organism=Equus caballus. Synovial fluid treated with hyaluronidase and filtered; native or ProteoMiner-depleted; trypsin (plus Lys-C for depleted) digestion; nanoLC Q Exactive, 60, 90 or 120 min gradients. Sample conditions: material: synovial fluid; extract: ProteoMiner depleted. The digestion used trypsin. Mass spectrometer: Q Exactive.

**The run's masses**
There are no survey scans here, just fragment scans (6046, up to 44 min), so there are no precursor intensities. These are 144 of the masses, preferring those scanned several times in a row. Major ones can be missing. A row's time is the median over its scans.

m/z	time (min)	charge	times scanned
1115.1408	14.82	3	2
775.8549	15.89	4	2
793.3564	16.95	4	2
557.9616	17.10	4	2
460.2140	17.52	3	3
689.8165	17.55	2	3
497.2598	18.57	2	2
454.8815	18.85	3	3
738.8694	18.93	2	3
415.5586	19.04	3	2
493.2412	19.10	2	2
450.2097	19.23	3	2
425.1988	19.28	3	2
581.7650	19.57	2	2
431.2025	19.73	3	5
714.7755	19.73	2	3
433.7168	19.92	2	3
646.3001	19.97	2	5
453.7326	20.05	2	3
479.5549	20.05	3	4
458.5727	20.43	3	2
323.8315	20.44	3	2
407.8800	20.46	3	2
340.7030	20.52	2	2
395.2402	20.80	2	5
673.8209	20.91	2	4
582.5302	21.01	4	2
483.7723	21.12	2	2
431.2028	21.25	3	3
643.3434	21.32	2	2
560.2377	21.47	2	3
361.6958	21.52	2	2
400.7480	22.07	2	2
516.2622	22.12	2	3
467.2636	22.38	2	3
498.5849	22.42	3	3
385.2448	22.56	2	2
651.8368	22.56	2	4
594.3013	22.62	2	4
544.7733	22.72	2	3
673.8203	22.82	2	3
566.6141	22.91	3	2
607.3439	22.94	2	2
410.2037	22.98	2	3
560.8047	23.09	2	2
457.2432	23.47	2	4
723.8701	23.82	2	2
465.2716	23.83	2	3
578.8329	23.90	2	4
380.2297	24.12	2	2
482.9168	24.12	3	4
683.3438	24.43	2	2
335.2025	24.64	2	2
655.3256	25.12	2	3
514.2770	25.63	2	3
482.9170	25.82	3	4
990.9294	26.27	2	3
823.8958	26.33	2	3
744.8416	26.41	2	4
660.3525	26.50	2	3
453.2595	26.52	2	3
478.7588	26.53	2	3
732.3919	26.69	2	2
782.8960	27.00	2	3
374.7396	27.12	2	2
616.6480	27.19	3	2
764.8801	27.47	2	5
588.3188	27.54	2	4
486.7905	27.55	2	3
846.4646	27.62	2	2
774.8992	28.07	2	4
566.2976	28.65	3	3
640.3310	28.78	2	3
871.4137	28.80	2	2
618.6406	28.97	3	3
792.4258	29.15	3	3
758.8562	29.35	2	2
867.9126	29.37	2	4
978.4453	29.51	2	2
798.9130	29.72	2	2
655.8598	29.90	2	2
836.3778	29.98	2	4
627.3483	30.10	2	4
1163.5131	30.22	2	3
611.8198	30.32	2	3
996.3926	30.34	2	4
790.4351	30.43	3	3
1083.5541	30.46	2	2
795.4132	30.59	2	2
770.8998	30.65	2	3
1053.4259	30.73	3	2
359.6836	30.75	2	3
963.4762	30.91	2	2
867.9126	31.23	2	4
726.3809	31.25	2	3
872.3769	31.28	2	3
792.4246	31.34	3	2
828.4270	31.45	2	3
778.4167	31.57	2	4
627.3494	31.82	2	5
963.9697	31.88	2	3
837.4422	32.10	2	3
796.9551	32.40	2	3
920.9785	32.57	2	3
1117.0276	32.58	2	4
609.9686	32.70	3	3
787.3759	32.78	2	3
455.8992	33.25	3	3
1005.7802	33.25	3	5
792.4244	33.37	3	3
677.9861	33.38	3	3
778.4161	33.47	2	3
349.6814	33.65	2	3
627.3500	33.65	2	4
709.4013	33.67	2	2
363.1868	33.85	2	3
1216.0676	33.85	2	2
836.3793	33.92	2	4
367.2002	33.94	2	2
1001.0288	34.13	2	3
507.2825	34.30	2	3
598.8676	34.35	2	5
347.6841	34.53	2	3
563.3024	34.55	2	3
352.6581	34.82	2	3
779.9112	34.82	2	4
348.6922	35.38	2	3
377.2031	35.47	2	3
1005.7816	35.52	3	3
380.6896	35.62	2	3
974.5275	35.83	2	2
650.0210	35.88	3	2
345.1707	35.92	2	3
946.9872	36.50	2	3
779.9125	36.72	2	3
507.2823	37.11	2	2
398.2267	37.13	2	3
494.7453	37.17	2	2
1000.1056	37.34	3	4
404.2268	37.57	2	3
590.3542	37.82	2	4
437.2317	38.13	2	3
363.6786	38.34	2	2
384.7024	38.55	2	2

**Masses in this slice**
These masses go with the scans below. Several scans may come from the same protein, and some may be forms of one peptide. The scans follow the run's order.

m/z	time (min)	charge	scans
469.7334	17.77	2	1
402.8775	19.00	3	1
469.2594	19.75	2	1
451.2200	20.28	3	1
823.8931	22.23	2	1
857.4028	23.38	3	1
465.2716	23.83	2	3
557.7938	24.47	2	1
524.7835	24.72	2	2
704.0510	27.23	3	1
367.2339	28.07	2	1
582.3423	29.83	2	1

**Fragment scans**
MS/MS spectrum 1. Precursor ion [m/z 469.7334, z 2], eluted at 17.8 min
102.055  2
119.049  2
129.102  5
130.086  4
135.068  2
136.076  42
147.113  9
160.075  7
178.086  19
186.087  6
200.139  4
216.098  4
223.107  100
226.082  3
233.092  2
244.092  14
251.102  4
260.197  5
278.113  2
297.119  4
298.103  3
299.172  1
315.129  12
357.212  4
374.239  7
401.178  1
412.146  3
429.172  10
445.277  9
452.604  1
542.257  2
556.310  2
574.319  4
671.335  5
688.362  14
Annotated peaks: 147.11 = y1+, 260.20 = y2+, 374.24 = y3+, 445.28 = y4+, 574.32 = y5+, 688.36 = y6+, 251.10 = b2+, 129.10 = y1-H2O+, 130.09 = y1-NH3+, 357.21 = y3-NH3+, 556.31 = y5-H2O+, 671.34 = y6-NH3+, 233.09 = b2-H2O+, 223.11 = a2+, 186.09 = int(AN), 216.10 = int(NE-CO), 226.08 = int(NE-H2O), 244.09 = int(NE), 278.11 = int(YN), 297.12 = int(NEA-H2O), 299.17 = int(ANI), 315.13 = int(NEA), 429.17 = int(NEAN), 102.06 = Imm-E, 136.08 = Imm-Y
Top candidate: SYNEANIK
Reliability: 99%

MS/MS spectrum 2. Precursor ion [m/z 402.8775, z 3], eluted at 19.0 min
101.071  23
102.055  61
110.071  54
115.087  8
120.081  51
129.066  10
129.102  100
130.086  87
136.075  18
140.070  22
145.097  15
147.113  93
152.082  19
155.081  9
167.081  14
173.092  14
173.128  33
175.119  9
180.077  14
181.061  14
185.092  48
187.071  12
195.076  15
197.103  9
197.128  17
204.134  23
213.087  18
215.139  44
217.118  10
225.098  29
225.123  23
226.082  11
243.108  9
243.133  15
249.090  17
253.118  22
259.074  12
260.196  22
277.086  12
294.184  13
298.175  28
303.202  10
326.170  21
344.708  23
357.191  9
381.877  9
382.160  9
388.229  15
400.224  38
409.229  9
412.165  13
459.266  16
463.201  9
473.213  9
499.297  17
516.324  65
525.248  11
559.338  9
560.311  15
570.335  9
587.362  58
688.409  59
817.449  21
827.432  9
Annotated peaks: 147.11 = y1+, 204.13 = y2+, 303.20 = y3+, 516.32 = y5+, 587.36 = y6+, 294.18 = y6++, 688.41 = y7+, 344.71 = y7++, 817.45 = y8+, 409.23 = y8++, 277.09 = b2+, 129.10 = y1-H2O+, 130.09 = y1-NH3+, 499.30 = y5-NH3+, 570.34 = y6-NH3+, 400.22 = y8-H2O++, 213.09 = b2-CH4SO+, 259.07 = b2-H2O+, 326.17 = b3-CH4SO+, 249.09 = a2+, 102.06 = Imm-E
Top candidate: M(+15.99)ELETAGRVGK
Reliability: 99%

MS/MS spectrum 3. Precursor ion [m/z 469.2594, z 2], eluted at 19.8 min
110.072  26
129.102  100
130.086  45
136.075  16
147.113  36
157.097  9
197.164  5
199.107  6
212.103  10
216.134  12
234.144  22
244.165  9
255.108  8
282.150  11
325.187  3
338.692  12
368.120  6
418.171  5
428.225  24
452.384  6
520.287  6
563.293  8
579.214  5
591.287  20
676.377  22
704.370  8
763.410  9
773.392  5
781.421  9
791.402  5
Annotated peaks: 147.11 = y1+, 234.14 = y2+, 781.42 = y6+, 157.10 = b2+, 428.23 = b4+, 591.29 = b5+, 704.37 = b6+, 791.40 = b7+, 130.09 = y1-NH3+, 216.13 = y2-H2O+, 325.19 = y5-NH3++, 763.41 = y6-H2O+, 773.39 = b7-H2O+, 129.10 = a2+, 563.29 = a5+, 676.38 = a6+, 520.29 = int(RYIS), 136.08 = Imm-Y
Top candidate: GVDRYISK
Reliability: 99%

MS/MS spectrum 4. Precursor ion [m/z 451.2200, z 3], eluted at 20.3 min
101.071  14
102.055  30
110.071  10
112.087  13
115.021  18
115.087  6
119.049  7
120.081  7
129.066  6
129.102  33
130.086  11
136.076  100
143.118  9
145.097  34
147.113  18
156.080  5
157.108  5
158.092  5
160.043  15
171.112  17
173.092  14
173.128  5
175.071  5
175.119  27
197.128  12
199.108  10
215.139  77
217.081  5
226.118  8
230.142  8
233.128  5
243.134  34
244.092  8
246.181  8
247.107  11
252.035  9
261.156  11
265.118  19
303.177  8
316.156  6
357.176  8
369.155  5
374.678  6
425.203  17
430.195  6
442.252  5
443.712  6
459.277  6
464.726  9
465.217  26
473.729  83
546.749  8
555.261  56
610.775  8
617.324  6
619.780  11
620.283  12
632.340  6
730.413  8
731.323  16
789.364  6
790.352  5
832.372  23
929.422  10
Annotated peaks: 175.12 = y1+, 303.18 = y2+, 459.28 = y3+, 230.14 = y3++, 374.68 = y5++, 425.20 = y6++, 473.73 = y7++, 316.16 = y7+++, 555.26 = y8++, 619.78 = y9++, 243.13 = b2+, 157.11 = y1-H2O+, 158.09 = y1-NH3+, 442.25 = y3-NH3+, 731.32 = y5-NH3+, 832.37 = y6-NH3+, 929.42 = y7-NH3+, 464.73 = y7-H2O++, 465.22 = y7-NH3++, 546.75 = y8-NH3++, 610.78 = y9-H2O++, 215.14 = a2+, 171.11 = int(PT-CO), 199.11 = int(PT), 101.07 = Imm-Q, 102.06 = Imm-E, 112.09 = Imm-R-NH3, 136.08 = Imm-Y, 620.28 = y9++ isotope
Top candidate: LEYPTC(+57.02)ERQR
Reliability: 99%

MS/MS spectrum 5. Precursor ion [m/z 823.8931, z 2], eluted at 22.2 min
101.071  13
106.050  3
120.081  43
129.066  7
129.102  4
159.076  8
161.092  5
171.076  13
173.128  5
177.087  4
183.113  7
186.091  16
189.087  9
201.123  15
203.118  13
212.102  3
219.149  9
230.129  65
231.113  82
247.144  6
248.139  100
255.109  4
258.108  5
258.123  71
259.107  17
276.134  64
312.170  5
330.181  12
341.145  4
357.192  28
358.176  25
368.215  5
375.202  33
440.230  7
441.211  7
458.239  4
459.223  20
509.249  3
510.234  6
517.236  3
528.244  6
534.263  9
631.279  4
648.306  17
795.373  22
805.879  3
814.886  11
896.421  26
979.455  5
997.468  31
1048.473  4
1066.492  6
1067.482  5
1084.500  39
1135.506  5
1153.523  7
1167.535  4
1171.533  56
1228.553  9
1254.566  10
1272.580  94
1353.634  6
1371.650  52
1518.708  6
Annotated peaks: 106.05 = y1+, 177.09 = y2+, 534.26 = y6+, 648.31 = y7+, 795.37 = y8+, 896.42 = y9+, 997.47 = y10+, 1084.50 = y11+, 1171.53 = y12+, 1272.58 = y13+, 1371.65 = y14+, 1518.71 = y15+, 276.13 = b2+, 375.20 = b3+, 159.08 = y2-H2O+, 517.24 = y6-NH3+, 631.28 = y7-NH3+, 979.46 = y10-H2O+, 1066.49 = y11-H2O+, 1067.48 = y11-NH3+, 1153.52 = y12-H2O+, 1254.57 = y13-H2O+, 1353.63 = y14-H2O+, 258.12 = b2-H2O+, 259.11 = b2-NH3+, 357.19 = b3-H2O+, 358.18 = b3-NH3+, 458.24 = b4-H2O+, 459.22 = b4-NH3+, 101.07 = a1+, 248.14 = a2+, 814.89 = parent-H2O++, 161.09 = int(TS-CO), 171.08 = int(TS-H2O), 173.13 = int(VT-CO), 183.11 = int(VT-H2O), 189.09 = int(TS), 201.12 = int(VT), 219.15 = int(FV-CO), 247.14 = int(FV), 120.08 = Imm-F
Top candidate: QFVTSSTTFNRGGSAS
Reliability: 99%

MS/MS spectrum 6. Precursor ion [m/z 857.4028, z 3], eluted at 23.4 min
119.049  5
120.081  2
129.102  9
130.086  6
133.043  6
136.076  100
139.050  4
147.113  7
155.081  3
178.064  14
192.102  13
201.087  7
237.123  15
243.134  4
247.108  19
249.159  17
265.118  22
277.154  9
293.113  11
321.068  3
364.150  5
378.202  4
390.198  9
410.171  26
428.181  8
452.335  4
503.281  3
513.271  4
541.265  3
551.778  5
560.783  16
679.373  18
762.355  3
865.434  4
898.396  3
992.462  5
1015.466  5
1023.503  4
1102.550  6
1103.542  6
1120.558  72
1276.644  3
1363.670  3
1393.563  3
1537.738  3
Annotated peaks: 147.11 = y1+, 679.37 = y6+, 865.43 = y8+, 1023.50 = y10+, 1120.56 = y11+, 560.78 = y11++, 1276.64 = y13+, 1363.67 = y14+, 1537.74 = y16+, 1015.47 = y20++, 265.12 = b2+, 428.18 = b3+, 541.27 = b4+, 129.10 = y1-H2O+, 130.09 = y1-NH3+, 1102.55 = y11-H2O+, 551.78 = y11-H2O++, 247.11 = b2-H2O+, 410.17 = b3-H2O+, 237.12 = a2+, 513.27 = a4+, 155.08 = int(PG), 201.09 = int(EA), 249.16 = int(YI-CO), 277.15 = int(YI), 293.11 = int(YE), 364.15 = int(YEA), 378.20 = int(TYI), 136.08 = Imm-Y
Top candidate: YTYIYEAESSSGVPGTADSRSTTK
Reliability: 90%

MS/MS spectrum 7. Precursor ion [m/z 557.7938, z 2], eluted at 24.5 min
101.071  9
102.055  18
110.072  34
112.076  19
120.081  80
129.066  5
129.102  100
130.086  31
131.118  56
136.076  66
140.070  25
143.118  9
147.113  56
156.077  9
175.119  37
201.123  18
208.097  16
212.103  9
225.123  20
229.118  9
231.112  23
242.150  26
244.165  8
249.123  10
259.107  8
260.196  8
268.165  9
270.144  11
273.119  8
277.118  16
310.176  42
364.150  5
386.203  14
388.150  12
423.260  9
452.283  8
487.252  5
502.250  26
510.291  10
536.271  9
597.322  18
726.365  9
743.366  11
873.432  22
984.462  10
Annotated peaks: 147.11 = y1+, 310.18 = y2+, 423.26 = y3+, 510.29 = y4+, 597.32 = y5+, 726.37 = y6+, 873.43 = y7+, 242.15 = b2+, 129.10 = y1-H2O+, 130.09 = y1-NH3+, 984.46 = y8-NH3+, 225.12 = b2-NH3+, 201.12 = int(SL), 249.12 = int(FE-CO), 259.11 = int(FE-H2O), 277.12 = int(FE), 364.15 = int(FES), 101.07 = Imm-Q, 102.06 = Imm-E, 120.08 = Imm-F, 136.08 = Imm-Y
Top candidate: IQFESSLYK
Reliability: 99%

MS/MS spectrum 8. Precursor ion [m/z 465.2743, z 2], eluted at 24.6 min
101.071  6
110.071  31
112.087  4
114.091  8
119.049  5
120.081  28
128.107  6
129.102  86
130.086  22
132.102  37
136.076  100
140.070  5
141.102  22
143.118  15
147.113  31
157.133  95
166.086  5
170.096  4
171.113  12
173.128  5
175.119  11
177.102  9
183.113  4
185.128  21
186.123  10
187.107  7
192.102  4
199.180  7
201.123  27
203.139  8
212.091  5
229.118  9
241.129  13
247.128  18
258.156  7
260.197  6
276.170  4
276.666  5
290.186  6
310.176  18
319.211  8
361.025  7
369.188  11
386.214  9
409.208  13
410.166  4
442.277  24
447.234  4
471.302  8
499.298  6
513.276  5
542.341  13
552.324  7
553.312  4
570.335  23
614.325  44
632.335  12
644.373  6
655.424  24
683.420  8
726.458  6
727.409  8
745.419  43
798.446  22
Annotated peaks: 132.10 = y1+, 247.13 = y2+, 644.37 = y5+, 745.42 = y6+, 185.13 = b2+, 442.28 = b4+, 570.34 = b5+, 683.42 = b6+, 798.45 = b7+, 114.09 = y1-H2O+, 229.12 = y2-H2O+, 727.41 = y6-H2O+, 552.32 = b5-H2O+, 553.31 = b5-NH3+, 276.67 = b5-H2O++, 157.13 = a2+, 542.34 = a5+, 655.42 = a6+, 386.21 = int(TRQ), 499.30 = int(LTRQ), 513.28 = int(RQID), 101.07 = Imm-Q, 112.09 = Imm-R-NH3
Top candidate: ALTRQIDL
Reliability: 99%

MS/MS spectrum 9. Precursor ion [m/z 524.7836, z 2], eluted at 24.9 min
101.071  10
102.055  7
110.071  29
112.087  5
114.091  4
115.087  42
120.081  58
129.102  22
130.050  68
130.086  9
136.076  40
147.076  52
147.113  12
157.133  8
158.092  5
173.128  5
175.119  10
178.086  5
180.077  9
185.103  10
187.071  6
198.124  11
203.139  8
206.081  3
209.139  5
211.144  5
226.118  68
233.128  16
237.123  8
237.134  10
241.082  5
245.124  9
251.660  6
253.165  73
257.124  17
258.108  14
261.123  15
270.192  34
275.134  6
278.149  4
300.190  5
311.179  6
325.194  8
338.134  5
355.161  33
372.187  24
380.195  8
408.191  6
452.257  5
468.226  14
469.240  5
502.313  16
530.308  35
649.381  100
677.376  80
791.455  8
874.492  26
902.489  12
Annotated peaks: 147.08 = y1+, 275.13 = y2+, 372.19 = y3+, 270.19 = b2+, 530.31 = b4+, 677.38 = b5+, 902.49 = b7+, 130.05 = y1-NH3+, 257.12 = y2-H2O+, 258.11 = y2-NH3+, 355.16 = y3-NH3+, 253.17 = b2-NH3+, 502.31 = a4+, 649.38 = a5+, 874.49 = a7+, 198.12 = int(PQ-CO), 226.12 = int(PQ), 233.13 = int(PY-CO), 261.12 = int(PY), 408.19 = int(PYF), 101.07 = Imm-Q, 112.09 = Imm-R-NH3, 120.08 = Imm-F, 136.08 = Imm-Y
Top candidate: IRPYFPQQ
Reliability: 99%

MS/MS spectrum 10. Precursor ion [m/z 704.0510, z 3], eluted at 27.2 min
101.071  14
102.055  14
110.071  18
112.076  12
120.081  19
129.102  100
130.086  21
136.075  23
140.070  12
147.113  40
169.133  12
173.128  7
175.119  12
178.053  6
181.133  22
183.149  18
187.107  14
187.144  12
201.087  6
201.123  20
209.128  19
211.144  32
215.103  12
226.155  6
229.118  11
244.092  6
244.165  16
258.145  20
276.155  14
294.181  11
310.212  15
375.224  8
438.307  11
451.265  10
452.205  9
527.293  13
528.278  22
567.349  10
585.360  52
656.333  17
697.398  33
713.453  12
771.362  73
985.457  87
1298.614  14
Annotated peaks: 147.11 = y1+, 276.16 = y2+, 375.22 = y3+, 585.36 = y5+, 713.45 = y6+, 528.28 = b4+, 656.33 = b5+, 771.36 = b6+, 985.46 = b8+, 1298.61 = b11+, 129.10 = y1-H2O+, 130.09 = y1-NH3+, 258.15 = y2-H2O+, 567.35 = y5-H2O+, 102.06 = a1+, 183.15 = int(PL-CO), 187.11 = int(DV-CO), 201.09 = int(AE), 201.12 = int(DL-CO), 211.14 = int(PL), 215.10 = int(DV), 226.16 = int(KP), 229.12 = int(DL), 244.09 = int(QD), 310.21 = int(PLV), 438.31 = int(VKPL), 527.29 = int(RELQ), 101.07 = Imm-Q
Top candidate: (+42.01)-SRELQDVDLAEVKPLVEK
Reliability: 99%

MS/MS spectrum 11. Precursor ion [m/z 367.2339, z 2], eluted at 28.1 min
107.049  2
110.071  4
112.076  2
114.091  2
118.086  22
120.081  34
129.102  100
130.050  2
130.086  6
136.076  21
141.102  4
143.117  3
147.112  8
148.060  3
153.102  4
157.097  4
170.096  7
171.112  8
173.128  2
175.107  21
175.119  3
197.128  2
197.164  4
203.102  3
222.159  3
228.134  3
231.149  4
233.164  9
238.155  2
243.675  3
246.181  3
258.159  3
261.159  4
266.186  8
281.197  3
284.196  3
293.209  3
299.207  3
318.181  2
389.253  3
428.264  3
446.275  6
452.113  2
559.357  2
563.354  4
Annotated peaks: 118.09 = y1+, 175.11 = y2+, 563.35 = y5+, 171.11 = b2+, 318.18 = b3+, 446.28 = b4+, 559.36 = b5+, 157.10 = y2-H2O+, 153.10 = b2-H2O+, 428.26 = b4-H2O+, 143.12 = a2+, 299.21 = int(KLG), 389.25 = int(FKL), 120.08 = Imm-F
Top candidate: IGFKLGV
Reliability: 95%

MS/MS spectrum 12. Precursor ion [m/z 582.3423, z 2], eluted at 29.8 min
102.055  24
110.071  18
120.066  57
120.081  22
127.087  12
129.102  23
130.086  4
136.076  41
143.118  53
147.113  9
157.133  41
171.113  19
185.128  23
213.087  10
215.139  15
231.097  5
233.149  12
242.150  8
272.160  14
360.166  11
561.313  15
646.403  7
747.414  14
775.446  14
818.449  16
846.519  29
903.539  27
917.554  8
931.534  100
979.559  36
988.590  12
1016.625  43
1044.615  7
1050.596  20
Annotated peaks: 120.07 = y1+, 233.15 = y2+, 979.56 = y9+, 1050.60 = y10+, 185.13 = b2+, 242.15 = b3+, 561.31 = b5+, 775.45 = b7+, 931.53 = b9+, 1044.62 = b10+, 102.06 = y1-H2O+, 215.14 = y2-H2O+, 272.16 = y3-H2O+, 157.13 = a2+, 903.54 = a9+, 1016.63 = a10+, 143.12 = int(GL-CO), 171.11 = int(GL), 136.08 = Imm-Y
Top candidate: IAGYRLTVGLT
Reliability: 99%

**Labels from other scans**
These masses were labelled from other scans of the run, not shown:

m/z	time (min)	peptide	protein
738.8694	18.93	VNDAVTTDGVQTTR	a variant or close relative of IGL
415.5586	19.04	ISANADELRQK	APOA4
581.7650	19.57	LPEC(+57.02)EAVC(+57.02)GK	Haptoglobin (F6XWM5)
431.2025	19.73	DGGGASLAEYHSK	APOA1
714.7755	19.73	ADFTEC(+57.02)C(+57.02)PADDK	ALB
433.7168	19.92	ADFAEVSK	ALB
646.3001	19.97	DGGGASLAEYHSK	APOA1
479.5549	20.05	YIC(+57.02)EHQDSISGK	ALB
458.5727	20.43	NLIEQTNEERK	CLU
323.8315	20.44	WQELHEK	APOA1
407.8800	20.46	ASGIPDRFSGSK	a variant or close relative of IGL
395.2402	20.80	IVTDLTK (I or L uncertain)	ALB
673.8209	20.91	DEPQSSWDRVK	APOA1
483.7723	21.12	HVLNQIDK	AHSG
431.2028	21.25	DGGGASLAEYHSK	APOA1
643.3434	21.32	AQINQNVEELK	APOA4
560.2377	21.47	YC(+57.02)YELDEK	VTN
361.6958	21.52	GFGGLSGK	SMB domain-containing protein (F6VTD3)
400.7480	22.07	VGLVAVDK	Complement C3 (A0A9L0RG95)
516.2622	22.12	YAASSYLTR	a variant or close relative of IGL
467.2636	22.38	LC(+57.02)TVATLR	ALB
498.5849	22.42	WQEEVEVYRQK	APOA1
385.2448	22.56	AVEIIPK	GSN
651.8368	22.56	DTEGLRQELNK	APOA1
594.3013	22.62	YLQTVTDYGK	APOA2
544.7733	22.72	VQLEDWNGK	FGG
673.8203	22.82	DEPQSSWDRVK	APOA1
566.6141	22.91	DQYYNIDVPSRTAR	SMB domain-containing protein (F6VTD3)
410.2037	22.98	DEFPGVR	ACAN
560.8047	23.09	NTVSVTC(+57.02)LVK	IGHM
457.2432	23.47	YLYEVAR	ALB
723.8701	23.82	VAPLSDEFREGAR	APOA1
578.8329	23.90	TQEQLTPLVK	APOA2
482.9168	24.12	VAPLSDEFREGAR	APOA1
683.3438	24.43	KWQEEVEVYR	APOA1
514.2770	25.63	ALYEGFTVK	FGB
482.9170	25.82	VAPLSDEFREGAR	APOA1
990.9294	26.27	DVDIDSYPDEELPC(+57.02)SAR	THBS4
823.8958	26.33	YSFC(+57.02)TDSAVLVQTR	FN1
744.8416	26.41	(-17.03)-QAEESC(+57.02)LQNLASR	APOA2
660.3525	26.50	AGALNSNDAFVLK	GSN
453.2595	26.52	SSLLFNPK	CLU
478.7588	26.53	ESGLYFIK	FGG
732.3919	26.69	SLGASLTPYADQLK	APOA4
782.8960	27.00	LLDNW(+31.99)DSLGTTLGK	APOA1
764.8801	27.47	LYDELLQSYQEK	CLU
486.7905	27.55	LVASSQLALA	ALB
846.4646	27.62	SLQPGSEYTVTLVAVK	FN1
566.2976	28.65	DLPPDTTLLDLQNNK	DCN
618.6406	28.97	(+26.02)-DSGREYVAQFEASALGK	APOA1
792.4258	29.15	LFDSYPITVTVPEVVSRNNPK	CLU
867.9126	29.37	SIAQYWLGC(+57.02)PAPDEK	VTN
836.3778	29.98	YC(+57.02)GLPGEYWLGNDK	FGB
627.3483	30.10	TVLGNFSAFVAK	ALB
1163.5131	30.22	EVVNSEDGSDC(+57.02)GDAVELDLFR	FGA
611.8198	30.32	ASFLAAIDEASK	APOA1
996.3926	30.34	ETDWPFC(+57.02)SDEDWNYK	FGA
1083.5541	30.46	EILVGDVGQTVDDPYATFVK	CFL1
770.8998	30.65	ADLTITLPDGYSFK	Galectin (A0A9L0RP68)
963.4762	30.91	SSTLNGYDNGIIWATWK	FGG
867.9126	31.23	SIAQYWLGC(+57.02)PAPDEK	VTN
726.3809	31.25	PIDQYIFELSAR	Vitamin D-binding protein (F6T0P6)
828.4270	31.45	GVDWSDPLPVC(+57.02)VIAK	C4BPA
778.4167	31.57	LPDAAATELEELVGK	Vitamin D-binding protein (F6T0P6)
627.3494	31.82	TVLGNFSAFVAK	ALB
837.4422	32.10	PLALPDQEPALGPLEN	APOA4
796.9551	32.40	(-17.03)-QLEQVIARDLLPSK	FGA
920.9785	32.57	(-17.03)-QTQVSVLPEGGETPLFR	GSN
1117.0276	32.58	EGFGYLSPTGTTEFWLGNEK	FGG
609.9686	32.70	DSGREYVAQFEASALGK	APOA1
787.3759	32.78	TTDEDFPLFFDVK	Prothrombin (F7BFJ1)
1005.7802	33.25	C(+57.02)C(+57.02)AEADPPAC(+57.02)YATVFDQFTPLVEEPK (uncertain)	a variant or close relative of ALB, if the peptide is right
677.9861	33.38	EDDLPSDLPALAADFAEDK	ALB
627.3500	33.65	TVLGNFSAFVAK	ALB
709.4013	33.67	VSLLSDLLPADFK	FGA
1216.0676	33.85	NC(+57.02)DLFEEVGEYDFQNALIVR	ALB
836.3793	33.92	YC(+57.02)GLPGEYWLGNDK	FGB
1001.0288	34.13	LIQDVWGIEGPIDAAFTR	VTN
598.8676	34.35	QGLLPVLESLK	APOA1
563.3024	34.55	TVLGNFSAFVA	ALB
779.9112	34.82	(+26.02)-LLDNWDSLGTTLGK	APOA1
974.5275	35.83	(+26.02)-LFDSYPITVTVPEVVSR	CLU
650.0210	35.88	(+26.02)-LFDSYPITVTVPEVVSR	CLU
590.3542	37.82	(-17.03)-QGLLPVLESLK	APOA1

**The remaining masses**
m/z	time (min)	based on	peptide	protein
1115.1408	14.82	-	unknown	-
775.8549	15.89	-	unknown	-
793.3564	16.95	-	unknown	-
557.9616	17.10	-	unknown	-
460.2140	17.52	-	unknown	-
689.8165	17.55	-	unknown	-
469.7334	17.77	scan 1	SYNEANIK	APOB
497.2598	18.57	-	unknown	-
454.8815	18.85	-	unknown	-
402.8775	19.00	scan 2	M(+15.99)ELETAGRVGK	FGA
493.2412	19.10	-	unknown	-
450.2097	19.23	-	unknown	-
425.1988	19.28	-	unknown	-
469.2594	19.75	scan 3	GVDRYISK	Complement C3 (A0A9L0RG95)
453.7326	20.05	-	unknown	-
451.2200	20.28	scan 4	LEYPTC(+57.02)ERQR	CFH
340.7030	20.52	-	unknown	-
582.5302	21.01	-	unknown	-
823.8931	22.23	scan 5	QFVTSSTTFNRGGSAS	FGA
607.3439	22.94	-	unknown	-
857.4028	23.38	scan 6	YTYIYEAESSSGVPGTADSRSTTK	APOB
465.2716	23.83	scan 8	ALTRQIDL	FGA
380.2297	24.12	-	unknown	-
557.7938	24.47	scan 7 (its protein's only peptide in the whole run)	IQFESSLYK	IL18 (rests on one peptide)
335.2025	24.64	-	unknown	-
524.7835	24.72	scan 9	IRPYFPQQ	FGB
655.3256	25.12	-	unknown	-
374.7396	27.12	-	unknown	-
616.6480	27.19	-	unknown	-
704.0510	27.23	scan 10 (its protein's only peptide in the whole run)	(+42.01)-SRELQDVDLAEVKPLVEK	NDRG1 (rests on one peptide)
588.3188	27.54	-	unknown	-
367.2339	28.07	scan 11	IGFKLGV	FN1
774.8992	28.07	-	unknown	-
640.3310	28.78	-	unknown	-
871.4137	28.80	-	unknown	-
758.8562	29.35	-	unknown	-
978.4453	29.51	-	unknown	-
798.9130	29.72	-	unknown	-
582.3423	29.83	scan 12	IAGYRLTVGLT	FN1
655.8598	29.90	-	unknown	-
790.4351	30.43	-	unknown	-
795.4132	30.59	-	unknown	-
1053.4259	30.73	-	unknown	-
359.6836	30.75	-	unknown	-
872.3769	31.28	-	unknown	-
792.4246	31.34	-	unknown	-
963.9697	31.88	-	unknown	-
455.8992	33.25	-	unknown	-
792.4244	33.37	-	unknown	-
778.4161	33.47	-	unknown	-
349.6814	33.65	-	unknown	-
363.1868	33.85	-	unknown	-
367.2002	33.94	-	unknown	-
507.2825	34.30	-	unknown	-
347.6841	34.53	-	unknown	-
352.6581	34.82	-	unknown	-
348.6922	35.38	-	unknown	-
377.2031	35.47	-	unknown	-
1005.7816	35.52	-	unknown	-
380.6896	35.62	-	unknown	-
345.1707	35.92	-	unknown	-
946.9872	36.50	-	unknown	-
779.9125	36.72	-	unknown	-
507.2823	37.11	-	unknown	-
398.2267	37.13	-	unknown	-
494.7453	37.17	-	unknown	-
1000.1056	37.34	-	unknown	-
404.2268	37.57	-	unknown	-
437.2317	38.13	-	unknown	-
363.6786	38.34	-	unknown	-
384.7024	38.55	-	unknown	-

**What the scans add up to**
- Scans 1 and 6: 2 peptides of Apolipoprotein B (APOB, A0A3Q2HRX3). These scans cover residues 47-70 and 3213-3220 of its 4562 residues.
- Scans 2, 5 and 8: 3 peptides of Fibrinogen alpha chain (FGA, A0A3Q2HTG2). These scans cover residues 184-191, 256-266 and 669-684 of its 733 residues.
- Scans 11 and 12: 2 peptides of Fibronectin (FN1, Q28377). These scans cover residues 1024-1034 and 1113-1119 of its 2477 residues.